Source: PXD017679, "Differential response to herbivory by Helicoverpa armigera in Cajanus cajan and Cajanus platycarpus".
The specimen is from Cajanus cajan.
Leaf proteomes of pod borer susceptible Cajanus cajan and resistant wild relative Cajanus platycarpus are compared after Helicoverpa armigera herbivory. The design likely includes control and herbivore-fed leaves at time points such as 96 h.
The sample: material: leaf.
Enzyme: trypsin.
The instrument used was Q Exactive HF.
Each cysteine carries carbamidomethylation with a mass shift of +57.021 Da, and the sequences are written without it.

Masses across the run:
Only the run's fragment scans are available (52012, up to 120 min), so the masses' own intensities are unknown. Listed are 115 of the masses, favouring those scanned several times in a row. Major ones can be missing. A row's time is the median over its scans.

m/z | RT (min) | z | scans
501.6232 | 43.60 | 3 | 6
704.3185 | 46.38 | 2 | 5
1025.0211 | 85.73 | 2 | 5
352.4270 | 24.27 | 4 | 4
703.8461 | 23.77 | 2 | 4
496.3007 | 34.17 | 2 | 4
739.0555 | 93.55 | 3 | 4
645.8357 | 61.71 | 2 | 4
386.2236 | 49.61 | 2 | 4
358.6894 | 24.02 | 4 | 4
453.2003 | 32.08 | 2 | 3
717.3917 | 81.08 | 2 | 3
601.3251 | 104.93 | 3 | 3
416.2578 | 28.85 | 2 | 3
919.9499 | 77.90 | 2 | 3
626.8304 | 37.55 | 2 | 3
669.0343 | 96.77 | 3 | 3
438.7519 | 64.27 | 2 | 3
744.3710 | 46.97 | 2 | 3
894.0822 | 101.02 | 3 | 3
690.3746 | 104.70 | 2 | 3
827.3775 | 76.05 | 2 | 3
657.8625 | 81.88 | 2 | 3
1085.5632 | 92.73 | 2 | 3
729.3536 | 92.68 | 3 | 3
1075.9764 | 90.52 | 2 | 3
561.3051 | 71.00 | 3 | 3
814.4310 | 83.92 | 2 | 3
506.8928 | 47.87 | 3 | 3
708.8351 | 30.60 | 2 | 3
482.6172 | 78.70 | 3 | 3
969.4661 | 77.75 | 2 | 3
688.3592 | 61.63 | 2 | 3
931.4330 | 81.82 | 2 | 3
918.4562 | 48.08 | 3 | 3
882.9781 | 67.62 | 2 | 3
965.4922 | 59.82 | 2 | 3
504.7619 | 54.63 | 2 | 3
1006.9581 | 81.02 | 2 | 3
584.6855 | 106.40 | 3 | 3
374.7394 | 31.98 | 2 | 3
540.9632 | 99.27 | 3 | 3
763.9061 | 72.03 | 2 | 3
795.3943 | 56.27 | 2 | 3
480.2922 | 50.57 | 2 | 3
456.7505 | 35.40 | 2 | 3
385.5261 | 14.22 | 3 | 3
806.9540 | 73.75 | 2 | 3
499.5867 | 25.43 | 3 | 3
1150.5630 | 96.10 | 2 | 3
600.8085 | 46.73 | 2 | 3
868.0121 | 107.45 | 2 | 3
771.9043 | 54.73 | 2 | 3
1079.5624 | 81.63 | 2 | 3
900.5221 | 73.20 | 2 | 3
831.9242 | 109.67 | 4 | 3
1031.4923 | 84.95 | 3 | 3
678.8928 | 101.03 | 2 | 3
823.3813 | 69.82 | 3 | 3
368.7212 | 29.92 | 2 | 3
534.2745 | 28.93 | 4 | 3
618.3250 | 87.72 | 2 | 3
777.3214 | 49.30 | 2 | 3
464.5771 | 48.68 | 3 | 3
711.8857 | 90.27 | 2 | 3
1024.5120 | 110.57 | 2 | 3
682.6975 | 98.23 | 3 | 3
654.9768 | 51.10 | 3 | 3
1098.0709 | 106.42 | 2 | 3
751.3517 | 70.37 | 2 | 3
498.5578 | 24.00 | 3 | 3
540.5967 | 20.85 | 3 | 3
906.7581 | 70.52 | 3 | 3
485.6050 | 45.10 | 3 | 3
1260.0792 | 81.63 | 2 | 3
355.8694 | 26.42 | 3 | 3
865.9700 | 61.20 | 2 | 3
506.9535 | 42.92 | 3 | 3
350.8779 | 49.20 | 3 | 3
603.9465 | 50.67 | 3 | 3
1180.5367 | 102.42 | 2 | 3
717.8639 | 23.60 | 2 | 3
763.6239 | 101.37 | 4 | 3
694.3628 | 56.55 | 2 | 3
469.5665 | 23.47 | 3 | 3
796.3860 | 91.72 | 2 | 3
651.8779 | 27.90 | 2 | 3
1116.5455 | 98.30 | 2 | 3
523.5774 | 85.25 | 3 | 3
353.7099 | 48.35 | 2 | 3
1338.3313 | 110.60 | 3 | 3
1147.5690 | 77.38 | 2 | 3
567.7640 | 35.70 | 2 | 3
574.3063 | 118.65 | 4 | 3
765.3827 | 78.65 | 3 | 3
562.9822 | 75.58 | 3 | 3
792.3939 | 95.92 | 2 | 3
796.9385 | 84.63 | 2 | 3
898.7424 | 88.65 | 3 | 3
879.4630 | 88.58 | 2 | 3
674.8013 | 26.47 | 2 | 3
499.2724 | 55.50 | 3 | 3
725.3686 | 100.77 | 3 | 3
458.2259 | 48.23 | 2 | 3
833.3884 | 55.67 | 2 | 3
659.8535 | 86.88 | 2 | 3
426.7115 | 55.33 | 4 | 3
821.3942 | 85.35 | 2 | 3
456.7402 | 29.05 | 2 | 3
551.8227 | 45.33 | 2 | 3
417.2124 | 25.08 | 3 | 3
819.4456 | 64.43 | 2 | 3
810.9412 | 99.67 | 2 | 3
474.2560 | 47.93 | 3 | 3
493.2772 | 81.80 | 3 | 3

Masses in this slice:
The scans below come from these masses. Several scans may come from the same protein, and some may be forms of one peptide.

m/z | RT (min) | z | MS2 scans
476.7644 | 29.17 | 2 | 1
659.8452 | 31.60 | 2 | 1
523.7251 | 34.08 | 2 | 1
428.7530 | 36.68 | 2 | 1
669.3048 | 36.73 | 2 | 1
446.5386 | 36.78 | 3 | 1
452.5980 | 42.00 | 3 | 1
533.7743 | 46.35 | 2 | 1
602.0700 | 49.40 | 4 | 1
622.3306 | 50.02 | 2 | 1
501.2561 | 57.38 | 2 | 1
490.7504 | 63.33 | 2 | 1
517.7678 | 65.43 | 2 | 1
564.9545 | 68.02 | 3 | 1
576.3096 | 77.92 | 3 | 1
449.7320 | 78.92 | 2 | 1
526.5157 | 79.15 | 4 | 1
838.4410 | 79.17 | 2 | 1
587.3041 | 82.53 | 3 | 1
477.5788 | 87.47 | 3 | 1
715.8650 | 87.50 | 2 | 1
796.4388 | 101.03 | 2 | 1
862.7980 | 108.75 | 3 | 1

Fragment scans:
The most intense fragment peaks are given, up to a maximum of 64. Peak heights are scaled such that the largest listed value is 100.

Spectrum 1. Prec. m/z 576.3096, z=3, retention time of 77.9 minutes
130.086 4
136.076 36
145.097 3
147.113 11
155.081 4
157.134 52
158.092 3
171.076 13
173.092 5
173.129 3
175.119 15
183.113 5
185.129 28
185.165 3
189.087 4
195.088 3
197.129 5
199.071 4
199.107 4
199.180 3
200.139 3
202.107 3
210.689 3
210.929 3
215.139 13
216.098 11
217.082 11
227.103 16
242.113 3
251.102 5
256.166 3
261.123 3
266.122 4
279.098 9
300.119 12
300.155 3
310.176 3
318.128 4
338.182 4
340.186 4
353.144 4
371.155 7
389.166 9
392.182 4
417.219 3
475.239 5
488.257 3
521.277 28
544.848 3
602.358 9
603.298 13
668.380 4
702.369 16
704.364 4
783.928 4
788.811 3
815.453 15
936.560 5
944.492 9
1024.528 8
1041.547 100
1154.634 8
Top candidate: ALATSEIPEIVQHYR (near certain, 99%)
Explained peaks:
y1	175.119
y2	338.182
y3	475.239
y4	603.298
y5	702.369
y6	815.453
y7	944.492
y8	1041.547
y8++	521.277
y9	1154.634
b2	185.129
b3	256.166
y1-NH3	158.092
y8-NH3	1024.528
a2	157.134
AT-CO internal	145.097
AT-H2O internal	155.081
TS-H2O internal	171.076
AT internal	173.092
TS internal	189.087
SE-H2O internal	199.071
PE-CO internal	199.107
SE internal	217.082
PE internal	227.103
TSE-H2O internal	300.119
TSE internal	318.128
EIP internal	340.186
ATSE internal	389.166
Y immonium	136.076

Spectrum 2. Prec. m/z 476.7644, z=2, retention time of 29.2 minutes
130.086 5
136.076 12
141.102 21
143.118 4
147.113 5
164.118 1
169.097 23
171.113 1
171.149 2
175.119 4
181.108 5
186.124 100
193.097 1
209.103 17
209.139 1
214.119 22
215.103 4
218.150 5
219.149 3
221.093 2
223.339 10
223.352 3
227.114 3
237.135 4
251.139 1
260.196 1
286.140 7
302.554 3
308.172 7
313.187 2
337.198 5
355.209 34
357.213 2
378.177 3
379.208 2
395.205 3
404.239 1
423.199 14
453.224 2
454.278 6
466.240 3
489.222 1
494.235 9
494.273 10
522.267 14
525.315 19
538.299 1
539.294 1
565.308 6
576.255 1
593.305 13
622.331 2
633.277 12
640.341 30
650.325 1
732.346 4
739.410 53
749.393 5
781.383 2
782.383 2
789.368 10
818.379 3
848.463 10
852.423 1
Top candidate: NVVDAVHAK (near certain, 99%)
Explained peaks:
y1	147.113
y2	218.150
y3	355.209
y4	454.278
y5	525.315
y6	640.341
y7	739.410
b2	214.119
b3	313.187
y1-NH3	130.086
y3-H2O	337.198
y6-H2O	622.331
a2	186.124
AV-CO internal	143.118
AV internal	171.113
HA-CO internal	181.108
HA internal	209.103
VH-CO internal	209.139
VD internal	215.103
VH internal	237.135
VDA internal	286.140
AVH internal	308.172
AVHA internal	379.208
DAVH internal	423.199
Likely also present: YGVGSCGPR/2 at m/z 476.72, with y1 175.119, b2 221.093, y4 489.222, y5 576.255, y6 633.277, y7 732.346, y8 789.368

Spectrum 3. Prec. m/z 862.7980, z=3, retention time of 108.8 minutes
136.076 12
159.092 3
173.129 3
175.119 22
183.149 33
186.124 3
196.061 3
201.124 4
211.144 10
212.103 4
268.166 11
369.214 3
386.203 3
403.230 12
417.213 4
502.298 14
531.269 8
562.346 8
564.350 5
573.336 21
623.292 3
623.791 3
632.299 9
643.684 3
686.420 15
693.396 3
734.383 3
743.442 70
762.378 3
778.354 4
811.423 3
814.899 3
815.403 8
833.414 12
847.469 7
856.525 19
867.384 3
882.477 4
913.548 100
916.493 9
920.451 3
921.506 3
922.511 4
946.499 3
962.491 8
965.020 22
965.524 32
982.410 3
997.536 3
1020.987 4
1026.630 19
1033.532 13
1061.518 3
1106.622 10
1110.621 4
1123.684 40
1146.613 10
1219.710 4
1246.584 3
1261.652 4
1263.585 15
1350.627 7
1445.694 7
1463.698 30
Top candidate: ISPAIDHLDAIDSDPLGLGLAVVER (near certain, 99%)
Explained peaks:
y1	175.119
y3	403.230
y4	502.298
y5	573.336
y6	686.420
y7	743.442
y8	856.525
y9	913.548
y10	1026.630
y11	1123.684
y11++	562.346
b2	201.124
b4	369.214
b7	734.383
b8	847.469
b9	962.491
b10	1033.532
b11	1146.613
b12	1261.652
b14	1463.698
y3-NH3	386.203
b14-H2O	1445.694
a2	173.129
PL-CO internal	183.149
PL internal	211.144
PLG internal	268.166

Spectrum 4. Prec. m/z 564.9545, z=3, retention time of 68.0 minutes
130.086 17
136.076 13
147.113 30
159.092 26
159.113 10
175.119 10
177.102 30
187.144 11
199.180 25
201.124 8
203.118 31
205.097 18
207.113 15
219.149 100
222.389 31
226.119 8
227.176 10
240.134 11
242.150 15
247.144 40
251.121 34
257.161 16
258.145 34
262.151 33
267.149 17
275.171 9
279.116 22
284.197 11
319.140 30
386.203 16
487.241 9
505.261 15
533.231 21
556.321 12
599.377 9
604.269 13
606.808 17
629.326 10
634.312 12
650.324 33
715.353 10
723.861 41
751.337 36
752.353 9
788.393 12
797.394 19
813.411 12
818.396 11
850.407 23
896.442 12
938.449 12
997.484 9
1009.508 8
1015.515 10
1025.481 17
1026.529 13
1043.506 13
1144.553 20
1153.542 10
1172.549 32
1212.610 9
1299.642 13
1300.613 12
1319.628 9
Top candidate: VFFSWGRPSPQEQK (near certain, 99%)
Explained peaks:
y1	147.113
y2	275.171
y5	629.326
y7	813.411
y9	1026.529
y10	1212.610
y10++	606.808
y11	1299.642
y11++	650.324
y12++	723.861
y13++	797.394
b2	247.144
y1-NH3	130.086
y2-H2O	257.161
y2-NH3	258.145
y3-H2O	386.203
y9-NH3	1009.508
y9-NH3++	505.261
y12-NH3++	715.353
y13-H2O++	788.393
b10-NH3	1144.553
a2	219.149
PQ internal	226.119
SWGR internal	487.241
W immonium	159.092

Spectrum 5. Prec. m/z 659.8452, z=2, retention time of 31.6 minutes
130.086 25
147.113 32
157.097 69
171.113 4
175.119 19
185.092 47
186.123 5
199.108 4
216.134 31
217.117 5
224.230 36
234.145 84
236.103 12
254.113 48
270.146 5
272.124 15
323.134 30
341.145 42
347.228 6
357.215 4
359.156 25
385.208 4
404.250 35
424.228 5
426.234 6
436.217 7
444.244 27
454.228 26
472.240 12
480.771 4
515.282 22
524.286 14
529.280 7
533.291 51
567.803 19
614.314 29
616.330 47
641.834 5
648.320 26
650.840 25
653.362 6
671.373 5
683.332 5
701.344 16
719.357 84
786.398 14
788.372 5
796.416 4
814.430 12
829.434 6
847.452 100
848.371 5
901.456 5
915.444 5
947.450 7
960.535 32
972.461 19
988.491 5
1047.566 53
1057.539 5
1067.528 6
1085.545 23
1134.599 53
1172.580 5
Top candidate: SPSSLKADEGLSK (near certain, 99%)
Explained peaks:
y1	147.113
y2	234.145
y3	347.228
y4	404.250
y5	533.291
y6	648.320
y7	719.357
y8	847.452
y8++	424.228
y9	960.535
y9++	480.771
y10	1047.566
y10++	524.286
y11	1134.599
y11++	567.803
y12++	616.330
b2	185.092
b3	272.124
b4	359.156
b5	472.240
b7	671.373
b8	786.398
b9	915.444
b10	972.461
b11	1085.545
b12	1172.580
y1-NH3	130.086
y2-H2O	216.134
y2-NH3	217.117
y5-H2O	515.282
y7-H2O	701.344
y8-H2O	829.434
b3-H2O	254.113
b4-H2O	341.145
b5-H2O	454.228
b7-H2O	653.362
b11-H2O	1067.528
a2	157.097
a5	444.244
precursor-H2O++	650.840
GL internal	171.113
PSSL internal	385.208

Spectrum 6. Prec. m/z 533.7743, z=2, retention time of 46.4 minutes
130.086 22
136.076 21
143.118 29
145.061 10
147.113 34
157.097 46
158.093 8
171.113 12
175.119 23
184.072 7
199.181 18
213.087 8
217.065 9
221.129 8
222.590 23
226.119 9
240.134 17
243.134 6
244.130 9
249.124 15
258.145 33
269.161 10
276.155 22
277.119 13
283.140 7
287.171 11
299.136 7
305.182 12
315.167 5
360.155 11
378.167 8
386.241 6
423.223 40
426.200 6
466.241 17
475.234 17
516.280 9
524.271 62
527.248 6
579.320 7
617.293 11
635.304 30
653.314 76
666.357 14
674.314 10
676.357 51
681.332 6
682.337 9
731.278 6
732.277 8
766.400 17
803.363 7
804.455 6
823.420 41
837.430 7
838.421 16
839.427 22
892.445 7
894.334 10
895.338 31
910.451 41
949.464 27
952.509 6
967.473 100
Top candidate: VGSGIETFEK (near certain, 99%)
Explained peaks:
y1	147.113
y2	276.155
y3	423.223
y4	524.271
y5	653.314
y6	766.400
y7	823.420
y8	910.451
y9	967.473
b2	157.097
b3	244.130
y1-NH3	130.086
y2-H2O	258.145
y5-H2O	635.304
y8-H2O	892.445
y9-H2O	949.464
y9-H2O++	475.234
b3-H2O	226.119
b4-H2O	283.140
GI-CO internal	143.118
GS internal	145.061
GI internal	171.113
TF-CO internal	221.129
IE internal	243.134
TF internal	249.124
FE internal	277.119
GSGI internal	315.167
ETF-H2O internal	360.155
ETF internal	378.167

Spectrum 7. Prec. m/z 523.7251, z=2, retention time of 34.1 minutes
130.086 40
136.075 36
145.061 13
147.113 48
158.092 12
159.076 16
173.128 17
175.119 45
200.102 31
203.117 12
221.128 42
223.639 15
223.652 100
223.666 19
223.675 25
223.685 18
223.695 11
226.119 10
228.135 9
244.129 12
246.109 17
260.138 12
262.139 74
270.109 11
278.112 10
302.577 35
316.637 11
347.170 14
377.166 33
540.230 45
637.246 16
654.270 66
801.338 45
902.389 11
Top candidate: SGTFNYDDK (near certain, 99%)
Explained peaks:
y1	147.113
y2	262.139
y3	377.166
y4	540.230
y5	654.270
y6	801.338
y7	902.389
b2	145.061
b3	246.109
y1-NH3	130.086
y2-H2O	244.129
y5-NH3	637.246
GT internal	159.076
NY internal	278.112
Y immonium	136.075

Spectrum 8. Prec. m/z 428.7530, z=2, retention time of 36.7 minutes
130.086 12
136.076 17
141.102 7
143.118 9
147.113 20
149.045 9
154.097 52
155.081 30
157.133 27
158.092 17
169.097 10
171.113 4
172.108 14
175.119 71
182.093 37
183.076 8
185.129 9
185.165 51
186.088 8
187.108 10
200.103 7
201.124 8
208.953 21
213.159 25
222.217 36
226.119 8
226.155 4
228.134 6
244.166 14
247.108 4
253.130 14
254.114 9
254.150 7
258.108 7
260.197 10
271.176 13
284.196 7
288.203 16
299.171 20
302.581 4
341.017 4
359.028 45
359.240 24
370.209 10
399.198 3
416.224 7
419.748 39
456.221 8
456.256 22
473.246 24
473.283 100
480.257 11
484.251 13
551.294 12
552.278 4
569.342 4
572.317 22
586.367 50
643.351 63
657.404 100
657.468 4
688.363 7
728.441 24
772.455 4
Top candidate: QAAINAIR (near certain, 99%)
Explained peaks:
y1	175.119
y2	288.203
y3	359.240
y4	473.283
y5	586.367
y6	657.404
y7	728.441
b2	200.103
y1-NH3	158.092
y2-NH3	271.176
y4-NH3	456.256
y5-NH3	569.342
b2-H2O	182.093
b2-NH3	183.076
b3-H2O	253.130
b3-NH3	254.114
b5-H2O	480.257
b6-H2O	551.294
b6-NH3	552.278
a2	172.108
precursor-H2O++	419.748
AI-CO internal	157.133
AI internal	185.129
NA internal	186.088
IN internal	228.134
AIN internal	299.171
AAIN internal	370.209

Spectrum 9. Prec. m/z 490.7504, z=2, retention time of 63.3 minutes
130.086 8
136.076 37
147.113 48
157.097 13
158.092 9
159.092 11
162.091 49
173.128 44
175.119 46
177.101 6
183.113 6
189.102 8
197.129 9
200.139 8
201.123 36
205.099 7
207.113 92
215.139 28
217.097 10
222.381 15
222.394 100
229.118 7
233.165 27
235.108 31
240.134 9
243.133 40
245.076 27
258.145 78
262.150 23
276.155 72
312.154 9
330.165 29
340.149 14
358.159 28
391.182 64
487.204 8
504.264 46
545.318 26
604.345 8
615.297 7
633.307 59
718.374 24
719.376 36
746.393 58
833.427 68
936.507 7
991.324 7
Top candidate: FSIEIDEK (near certain, 99%)
Explained peaks:
y1	147.113
y2	276.155
y3	391.182
y4	504.264
y5	633.307
y6	746.393
y7	833.427
b2	235.108
y1-NH3	130.086
y2-H2O	258.145
y5-H2O	615.297
b2-H2O	217.097
a2	207.113
SI-CO internal	173.128
SI-H2O internal	183.113
SI internal	201.123
IE-CO internal	215.139
ID internal	229.118
IE internal	243.133
DE internal	245.076
SIE-H2O internal	312.154
SIE internal	330.165
EID-H2O internal	340.149
EID internal	358.159
EIDE internal	487.204

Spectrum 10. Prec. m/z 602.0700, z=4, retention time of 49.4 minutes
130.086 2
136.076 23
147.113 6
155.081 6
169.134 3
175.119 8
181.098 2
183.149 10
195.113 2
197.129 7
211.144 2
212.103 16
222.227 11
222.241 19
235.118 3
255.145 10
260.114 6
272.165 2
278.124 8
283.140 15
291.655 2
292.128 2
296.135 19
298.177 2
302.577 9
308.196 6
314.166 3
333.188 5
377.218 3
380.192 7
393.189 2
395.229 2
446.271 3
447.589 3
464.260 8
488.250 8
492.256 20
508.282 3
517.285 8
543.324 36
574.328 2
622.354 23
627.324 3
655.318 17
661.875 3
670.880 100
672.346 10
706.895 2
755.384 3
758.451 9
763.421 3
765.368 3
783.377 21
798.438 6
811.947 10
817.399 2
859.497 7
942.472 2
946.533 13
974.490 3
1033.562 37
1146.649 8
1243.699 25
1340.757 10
Top candidate: ASHPVYQPGGAPPISSTSKPISAR (near certain, 99%)
Explained peaks:
y1	175.119
y3	333.188
y4	446.271
y5	543.324
y5++	272.165
y7	758.451
y8	859.497
y9	946.533
y10	1033.562
y10++	517.285
y11	1146.649
y12	1243.699
y12++	622.354
y13	1340.757
y13++	670.880
y13+++	447.589
y16++	763.421
y17++	811.947
b3	296.135
b4	393.189
b5	492.256
b6	655.318
b7	783.377
y10-H2O++	508.282
y13-H2O++	661.875
b3-H2O	278.124
b7-H2O	765.368
a5	464.260
a6	627.324
a7	755.384
PG internal	155.081
PV-CO internal	169.134
PI-CO internal	183.149
PP internal	195.113
PV internal	197.129
PI internal	211.144
PGG internal	212.103
HP internal	235.118
QPG internal	283.140
YQ internal	292.128
PIS internal	298.177
PPI internal	308.196
PGGAP internal	380.192
PPIS internal	395.229
PVYQ internal	488.250
Y immonium	136.076

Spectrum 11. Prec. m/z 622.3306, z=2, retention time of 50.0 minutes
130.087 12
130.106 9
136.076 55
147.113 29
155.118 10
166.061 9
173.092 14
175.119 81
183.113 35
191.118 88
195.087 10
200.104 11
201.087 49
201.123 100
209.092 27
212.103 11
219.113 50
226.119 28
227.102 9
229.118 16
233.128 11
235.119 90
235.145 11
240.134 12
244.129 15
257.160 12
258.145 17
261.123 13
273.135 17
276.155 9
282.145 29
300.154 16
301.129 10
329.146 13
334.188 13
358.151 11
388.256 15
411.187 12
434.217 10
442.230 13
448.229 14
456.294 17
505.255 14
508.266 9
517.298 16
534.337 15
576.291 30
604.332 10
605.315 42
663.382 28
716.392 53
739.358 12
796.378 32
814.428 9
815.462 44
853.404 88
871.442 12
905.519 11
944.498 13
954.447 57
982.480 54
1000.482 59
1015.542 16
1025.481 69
Top candidate: EVAEVAQELQK (near certain, 99%)
Explained peaks:
y1	147.113
y3	388.256
y4	517.298
y6	716.392
y7	815.462
y8	944.498
y9	1015.542
b2	229.118
b3	300.154
y1-NH3	130.087
y2-H2O	257.160
y2-NH3	258.145
b3-H2O	282.145
b4-H2O	411.187
a2	201.123
AQE internal	329.146
AQEL internal	442.230
Likely also present: AFATGGYAAMQR/2 at m/z 622.30, with y1 175.119, b2 219.113, y3 434.217, y4 505.255, y5 576.291, y6 739.358, y7 796.378, y8 853.404, y9 954.447, y10 1025.481

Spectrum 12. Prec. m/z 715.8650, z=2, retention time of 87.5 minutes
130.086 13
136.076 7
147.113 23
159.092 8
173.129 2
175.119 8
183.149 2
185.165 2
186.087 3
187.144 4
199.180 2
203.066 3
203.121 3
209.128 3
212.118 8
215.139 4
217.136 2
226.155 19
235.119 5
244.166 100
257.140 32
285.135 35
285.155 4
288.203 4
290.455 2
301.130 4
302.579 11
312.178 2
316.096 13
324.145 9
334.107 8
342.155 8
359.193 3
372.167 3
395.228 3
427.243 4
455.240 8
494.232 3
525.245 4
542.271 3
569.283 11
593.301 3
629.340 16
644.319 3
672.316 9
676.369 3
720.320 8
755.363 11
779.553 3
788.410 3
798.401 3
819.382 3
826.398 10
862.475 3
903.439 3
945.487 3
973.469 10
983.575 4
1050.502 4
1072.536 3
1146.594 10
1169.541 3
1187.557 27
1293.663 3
Top candidate: HFGLNWAFVDPK (near certain, 99%)
Explained peaks:
y1	147.113
y2	244.166
y3	359.193
y6	676.369
y10	1146.594
y11	1293.663
b2	285.135
b3	342.155
b4	455.240
b5	569.283
b6	755.363
b7	826.398
b8	973.469
b9	1072.536
b10	1187.557
y1-NH3	130.086
y2-H2O	226.155
b3-H2O	324.145
a2	257.140
a4	427.243
a7	798.401
GLN internal	285.155
NW internal	301.130
NWA internal	372.167
W immonium	159.092

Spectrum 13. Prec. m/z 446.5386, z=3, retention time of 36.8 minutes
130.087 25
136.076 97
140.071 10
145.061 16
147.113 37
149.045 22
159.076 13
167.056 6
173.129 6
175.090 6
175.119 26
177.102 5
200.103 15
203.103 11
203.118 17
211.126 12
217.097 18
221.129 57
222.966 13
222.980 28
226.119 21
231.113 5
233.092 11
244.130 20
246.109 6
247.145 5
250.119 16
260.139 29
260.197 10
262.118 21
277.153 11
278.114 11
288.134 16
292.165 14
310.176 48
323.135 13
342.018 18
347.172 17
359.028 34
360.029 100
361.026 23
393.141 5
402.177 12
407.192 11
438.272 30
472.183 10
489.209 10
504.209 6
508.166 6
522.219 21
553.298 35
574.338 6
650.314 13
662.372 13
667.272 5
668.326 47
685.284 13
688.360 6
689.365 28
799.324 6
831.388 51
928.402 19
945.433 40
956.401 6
Relative to scan 7, this peptide measures about 291.16 Da heavier. The peaks in common include that scan's b2, b3 and y1. Shifted by that mass: that scan's y2 to 553.298 (y4 here), y3 to 668.326 (y5 here), y4 to 831.388 (y6 here), y5 to 945.433 (y7 here).
Top candidate: SGTFNYDDKYK (near certain, 99%)
Explained peaks:
y1	147.113
y2	310.176
y3	438.272
y4	553.298
y4++	277.153
y5	668.326
y6	831.388
y7	945.433
b2	145.061
b3	246.109
y1-NH3	130.087
y2-H2O	292.165
y3-NH3++	211.126
y5-H2O	650.314
y6-H2O++	407.192
y7-NH3	928.402
b5-H2O	489.209
NYD internal	393.141
NYDD internal	508.166
YDDK internal	522.219
Y immonium	136.076

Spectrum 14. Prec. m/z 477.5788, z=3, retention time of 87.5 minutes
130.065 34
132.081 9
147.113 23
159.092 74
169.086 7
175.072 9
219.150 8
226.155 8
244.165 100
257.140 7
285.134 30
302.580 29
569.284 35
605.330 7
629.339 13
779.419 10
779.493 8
The same neutral mass as scan 12, at another charge and at about the same time. Recurring here: that scan's b2, b5, y1 and y2.
Top candidate: HFGLNWAFVDPK (very likely, 90%)
Explained peaks:
y1	147.113
y2	244.165
y5	605.330
b2	285.134
b5	569.284
y2-H2O	226.155
a2	257.140
W immonium	159.092

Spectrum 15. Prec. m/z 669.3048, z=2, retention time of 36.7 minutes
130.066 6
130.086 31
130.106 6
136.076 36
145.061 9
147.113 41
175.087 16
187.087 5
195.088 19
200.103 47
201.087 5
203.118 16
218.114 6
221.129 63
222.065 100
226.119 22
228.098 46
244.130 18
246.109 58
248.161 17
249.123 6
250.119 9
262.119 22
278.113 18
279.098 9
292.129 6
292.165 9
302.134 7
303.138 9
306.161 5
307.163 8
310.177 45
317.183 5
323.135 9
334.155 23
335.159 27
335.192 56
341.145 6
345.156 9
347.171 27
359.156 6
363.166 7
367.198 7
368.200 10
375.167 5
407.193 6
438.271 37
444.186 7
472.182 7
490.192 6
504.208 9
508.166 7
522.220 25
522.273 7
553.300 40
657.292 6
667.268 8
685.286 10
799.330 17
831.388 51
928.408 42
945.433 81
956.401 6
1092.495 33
The same neutral mass as scan 13, in a different charge state and at about the same time. Recurring here: scan 13's b2, b3, y1, y2, y3, y4, y6 and y7.
Top candidate: SGTFNYDDKYK (near certain, 99%)
Explained peaks:
y1	147.113
y2	310.177
y3	438.271
y4	553.300
y6	831.388
y7	945.433
y8	1092.495
b2	145.061
b3	246.109
y1-NH3	130.086
y2-H2O	292.165
y6-H2O++	407.193
y7-NH3	928.408
b3-H2O	228.098
b4-H2O	375.167
b5-NH3	490.192
a3	218.114
TF-CO internal	221.129
DK internal	244.130
TF internal	249.123
NY-CO internal	250.119
FN internal	262.119
NY internal	278.113
YD internal	279.098
TFN-H2O internal	345.156
DDK internal	359.156
TFN internal	363.166
NYDD internal	508.166
YDDK internal	522.220
Y immonium	136.076

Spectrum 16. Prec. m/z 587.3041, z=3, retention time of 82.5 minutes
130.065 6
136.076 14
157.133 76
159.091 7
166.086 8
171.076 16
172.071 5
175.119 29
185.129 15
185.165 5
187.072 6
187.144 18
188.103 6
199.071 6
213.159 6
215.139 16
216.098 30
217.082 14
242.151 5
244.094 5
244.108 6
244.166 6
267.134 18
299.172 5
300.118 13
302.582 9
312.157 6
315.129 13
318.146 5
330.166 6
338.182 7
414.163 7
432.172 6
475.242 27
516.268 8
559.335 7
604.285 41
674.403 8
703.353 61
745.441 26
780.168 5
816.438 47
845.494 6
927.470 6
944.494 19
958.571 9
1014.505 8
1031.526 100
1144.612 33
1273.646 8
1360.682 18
Top candidate: unidentified

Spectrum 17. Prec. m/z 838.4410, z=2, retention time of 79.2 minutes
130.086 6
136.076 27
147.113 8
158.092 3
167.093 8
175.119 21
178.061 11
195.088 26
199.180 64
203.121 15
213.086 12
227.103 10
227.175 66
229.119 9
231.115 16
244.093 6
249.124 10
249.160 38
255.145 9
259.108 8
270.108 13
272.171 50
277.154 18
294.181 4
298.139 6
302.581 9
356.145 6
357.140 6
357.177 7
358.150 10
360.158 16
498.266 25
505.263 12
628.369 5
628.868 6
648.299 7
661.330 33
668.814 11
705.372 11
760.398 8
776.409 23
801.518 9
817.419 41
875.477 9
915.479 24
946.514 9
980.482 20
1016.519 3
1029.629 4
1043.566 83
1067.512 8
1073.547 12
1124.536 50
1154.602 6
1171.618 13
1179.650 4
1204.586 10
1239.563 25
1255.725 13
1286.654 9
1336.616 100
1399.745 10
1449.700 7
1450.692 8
Top candidate: ILLPDGSYGVYPEPR (near certain, 99%)
Explained peaks:
y1	175.119
y2	272.171
y4	498.266
y5	661.330
y6	760.398
y7	817.419
y8	980.482
y9	1067.512
y10	1124.536
y11	1239.563
y12	1336.616
y12++	668.814
y13	1449.700
b2	227.175
y1-NH3	158.092
y2-NH3	255.145
a2	199.180
PD internal	213.086
PE internal	227.103
PDG internal	270.108
PDGS internal	357.140
Y immonium	136.076
y13 isotope	1450.692

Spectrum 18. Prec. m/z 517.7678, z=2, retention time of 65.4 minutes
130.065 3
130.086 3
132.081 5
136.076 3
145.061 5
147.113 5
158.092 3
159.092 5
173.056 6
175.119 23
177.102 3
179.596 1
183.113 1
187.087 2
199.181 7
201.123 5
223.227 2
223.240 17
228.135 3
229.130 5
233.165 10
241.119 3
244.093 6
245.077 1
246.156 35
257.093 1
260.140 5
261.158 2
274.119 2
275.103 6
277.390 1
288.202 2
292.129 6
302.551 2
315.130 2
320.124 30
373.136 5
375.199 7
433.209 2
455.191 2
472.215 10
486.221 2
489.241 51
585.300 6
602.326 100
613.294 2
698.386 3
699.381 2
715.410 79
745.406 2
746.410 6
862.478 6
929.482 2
Top candidate: DGFLLNEAR (near certain, 99%)
Explained peaks:
y1	175.119
y2	246.156
y3	375.199
y4	489.241
y5	602.326
y6	715.410
y7	862.478
b2	173.056
b3	320.124
b4	433.209
y1-NH3	158.092
y2-NH3	229.130
y4-NH3	472.215
y5-NH3	585.300
y6-NH3	698.386
a2	145.061
a3	292.129
LN internal	228.135
FL-CO internal	233.165
NE internal	244.093
FL internal	261.158
NEA internal	315.130

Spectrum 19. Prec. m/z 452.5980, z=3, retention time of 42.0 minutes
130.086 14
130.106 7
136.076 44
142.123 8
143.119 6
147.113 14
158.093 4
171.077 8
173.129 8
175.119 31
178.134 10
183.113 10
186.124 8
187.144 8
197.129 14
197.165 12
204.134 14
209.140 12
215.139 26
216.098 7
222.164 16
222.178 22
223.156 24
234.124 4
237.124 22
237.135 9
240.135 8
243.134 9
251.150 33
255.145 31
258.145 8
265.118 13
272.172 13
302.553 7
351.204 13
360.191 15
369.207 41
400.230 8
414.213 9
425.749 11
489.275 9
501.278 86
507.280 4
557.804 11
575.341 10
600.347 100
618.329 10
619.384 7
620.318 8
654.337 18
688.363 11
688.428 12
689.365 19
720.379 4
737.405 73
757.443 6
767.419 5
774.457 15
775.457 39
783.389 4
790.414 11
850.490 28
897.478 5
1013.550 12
Top candidate: KLTYLHVTQPR (near certain, 99%)
Explained peaks:
y1	175.119
y2	272.172
y3	400.230
y4	501.278
y5	600.347
y6	737.405
y6++	369.207
y7	850.490
y7++	425.749
y8	1013.550
y8++	507.280
y9++	557.804
b5	619.384
y1-NH3	158.093
y2-NH3	255.145
y6-NH3	720.379
b4-NH3	489.275
LT-CO internal	187.144
LT-H2O internal	197.129
HV-CO internal	209.140
LT internal	215.139
LH-CO internal	223.156
TY-CO internal	237.124
HV internal	237.135
LH internal	251.150
TY internal	265.118
YLH internal	414.213
Y immonium	136.076

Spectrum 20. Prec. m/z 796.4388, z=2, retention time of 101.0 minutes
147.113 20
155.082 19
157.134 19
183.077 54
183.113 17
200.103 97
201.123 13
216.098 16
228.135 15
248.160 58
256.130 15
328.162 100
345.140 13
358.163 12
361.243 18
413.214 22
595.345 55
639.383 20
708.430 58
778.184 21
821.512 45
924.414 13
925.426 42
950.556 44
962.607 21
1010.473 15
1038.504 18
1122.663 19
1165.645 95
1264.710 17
Top candidate: AQQVSQEILSFITK (near certain, 99%)
Explained peaks:
y1	147.113
y2	248.160
y3	361.243
y5	595.345
y6	708.430
y7	821.512
y8	950.556
y10	1165.645
y11	1264.710
b2	200.103
b3	328.162
b2-NH3	183.077
LS-H2O internal	183.113
LS internal	201.123
SQ internal	216.098
QV internal	228.135
SQE internal	345.140

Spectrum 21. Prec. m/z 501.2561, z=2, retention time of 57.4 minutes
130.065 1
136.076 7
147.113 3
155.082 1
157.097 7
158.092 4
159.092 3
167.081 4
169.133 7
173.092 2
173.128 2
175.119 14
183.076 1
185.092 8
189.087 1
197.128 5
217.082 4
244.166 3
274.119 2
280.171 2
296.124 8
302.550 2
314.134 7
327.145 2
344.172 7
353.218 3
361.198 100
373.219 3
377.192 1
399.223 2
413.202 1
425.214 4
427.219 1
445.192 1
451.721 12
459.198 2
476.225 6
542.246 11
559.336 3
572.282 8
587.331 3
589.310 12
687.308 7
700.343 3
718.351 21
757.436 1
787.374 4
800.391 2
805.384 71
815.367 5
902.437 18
Top candidate: VPSAAANM[Oxidation]PK (toss-up, 50%)
Explained peaks:
y1	147.113
y2	244.166
y7	718.351
y8	805.384
y9	902.437
y9++	451.721
b2	197.128
y8-H2O	787.374
a2	169.133

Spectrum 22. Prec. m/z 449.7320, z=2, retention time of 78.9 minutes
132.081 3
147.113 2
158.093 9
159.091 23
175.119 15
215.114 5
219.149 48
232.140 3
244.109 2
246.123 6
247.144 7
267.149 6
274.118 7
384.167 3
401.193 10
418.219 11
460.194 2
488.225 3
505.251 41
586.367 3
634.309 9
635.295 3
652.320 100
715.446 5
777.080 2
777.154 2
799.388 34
Compared with scan 4, this peptide measures about 794.39 Da lighter. Shared peaks include scan 4's b2. Moved by the same mass: that scan's y9 to 232.140 (y2 here), y10 to 418.219 (y3 here), y11 to 505.251 (y4 here).
Top candidate: VFFSWGR (near certain, 99%)
Explained peaks:
y1	175.119
y2	232.140
y3	418.219
y4	505.251
y5	652.320
y6	799.388
b2	247.144
y1-NH3	158.093
y2-NH3	215.114
y3-NH3	401.193
y4-NH3	488.225
y5-H2O	634.309
y5-NH3	635.295
a2	219.149
WG internal	244.109
SW-CO internal	246.123
SW internal	274.118
W immonium	159.091

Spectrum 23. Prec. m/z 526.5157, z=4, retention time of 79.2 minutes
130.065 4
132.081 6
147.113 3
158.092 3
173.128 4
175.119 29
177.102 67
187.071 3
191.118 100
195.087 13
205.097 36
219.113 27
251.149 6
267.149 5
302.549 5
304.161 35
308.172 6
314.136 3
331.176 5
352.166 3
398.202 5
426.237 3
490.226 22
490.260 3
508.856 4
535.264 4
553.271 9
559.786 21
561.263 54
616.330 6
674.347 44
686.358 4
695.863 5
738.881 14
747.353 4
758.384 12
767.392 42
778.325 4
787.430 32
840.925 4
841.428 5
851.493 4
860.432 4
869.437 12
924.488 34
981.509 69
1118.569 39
Top candidate: AFFGFGSGTLHGHLLAGEER (near certain, 99%)
Explained peaks:
y1	175.119
y2	304.161
y4	490.226
y5	561.263
y6	674.347
y7	787.430
y8	924.488
y9	981.509
y10	1118.569
y10++	559.786
y11++	616.330
y14++	738.881
y15++	767.392
y16++	840.925
y17++	869.437
b2	219.113
y1-NH3	158.092
y13-H2O++	686.358
y15-H2O++	758.384
y17-H2O++	860.432
a2	191.118
FG-CO internal	177.102
GE internal	187.071
HG internal	195.087
FG internal	205.097
LH internal	251.149
LHG internal	308.172
FFG internal	352.166
y16++ isotope	841.428

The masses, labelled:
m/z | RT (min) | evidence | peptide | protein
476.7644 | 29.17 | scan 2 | NVVDAVHAK | a variant or close relative of 12-oxophytodienoate reductase 3 (A0A151SSS6)
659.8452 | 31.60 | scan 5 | SPSSLKADEGLSK | UPF0548 protein At2g17695 family (A0A151SJR5)
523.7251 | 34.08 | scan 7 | SGTFNYDDK | UPF0548 protein At2g17695 family (A0A151SJR5)
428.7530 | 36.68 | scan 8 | QAAINAIR | 12-oxophytodienoate reductase 3 (A0A151SSS6)
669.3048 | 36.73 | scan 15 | SGTFNYDDKYK | UPF0548 protein At2g17695 family (A0A151SJR5)
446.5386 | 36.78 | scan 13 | SGTFNYDDKYK | UPF0548 protein At2g17695 family (A0A151SJR5)
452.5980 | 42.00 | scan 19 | KLTYLHVTQPR | 12-oxophytodienoate reductase 3 (A0A151SSS6)
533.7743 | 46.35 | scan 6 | VGSGIETFEK | UPF0548 protein At2g17695 family (A0A151SJR5)
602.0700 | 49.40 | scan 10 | ASHPVYQPGGAPPISSTSKPISAR | 12-oxophytodienoate reductase 3 (A0A151SSS6)
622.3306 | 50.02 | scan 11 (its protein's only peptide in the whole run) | EVAEVAQELQK | Plastid lipid-associated protein/fibrillin conserved domain-containing protein (A0A151TZE7) (rests on one peptide)
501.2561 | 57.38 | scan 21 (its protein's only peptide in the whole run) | VPSAAANM[Oxidation]PK (uncertain) | LAS1-like protein (A0A151U1Y2), if the peptide is right (rests on one peptide)
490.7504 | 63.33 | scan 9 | FSIEIDEK | UPF0548 protein At2g17695 family (A0A151SJR5)
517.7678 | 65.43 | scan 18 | DGFLLNEAR | UPF0548 protein At2g17695 family (A0A151SJR5)
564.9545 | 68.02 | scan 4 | VFFSWGRPSPQEQK | UPF0548 protein At2g17695 family (A0A151SJR5)
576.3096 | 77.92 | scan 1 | ALATSEIPEIVQHYR | 12-oxophytodienoate reductase 3 (A0A151SSS6)
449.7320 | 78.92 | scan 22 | VFFSWGR | UPF0548 protein At2g17695 family (A0A151SJR5)
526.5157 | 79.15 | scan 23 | AFFGFGSGTLHGHLLAGEER | UPF0548 protein At2g17695 family (A0A151SJR5)
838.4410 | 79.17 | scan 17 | ILLPDGSYGVYPEPR | 12-oxophytodienoate reductase 3 (A0A151SSS6)
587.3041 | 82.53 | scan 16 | no label | -
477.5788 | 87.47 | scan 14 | HFGLNWAFVDPK | UPF0548 protein At2g17695 family (A0A151SJR5)
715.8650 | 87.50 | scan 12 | HFGLNWAFVDPK | UPF0548 protein At2g17695 family (A0A151SJR5)
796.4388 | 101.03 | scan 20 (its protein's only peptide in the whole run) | AQQVSQEILSFITK | Epoxide hydrolase 2 (A0A151UDY4) (rests on one peptide)
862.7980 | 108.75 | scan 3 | ISPAIDHLDAIDSDPLGLGLAVVER | 12-oxophytodienoate reductase 3 (A0A151SSS6)

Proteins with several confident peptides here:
- Scans 1, 2, 3, 8, 10, 17 and 19: 7 peptides of 12-oxophytodienoate reductase 3 (KK1_004126, A0A151SSS6) or of its close relatives.
- Scans 4, 5, 6, 7, 9, 12, 13, 14, 15, 18, 22 and 23: 10 peptides of UPF0548 protein At2g17695 family (KK1_001232, A0A151SJR5). These scans cover residues 2-15, 21-31, 37-58, 61-70, 80-91 and 131-158 of its 207 residues.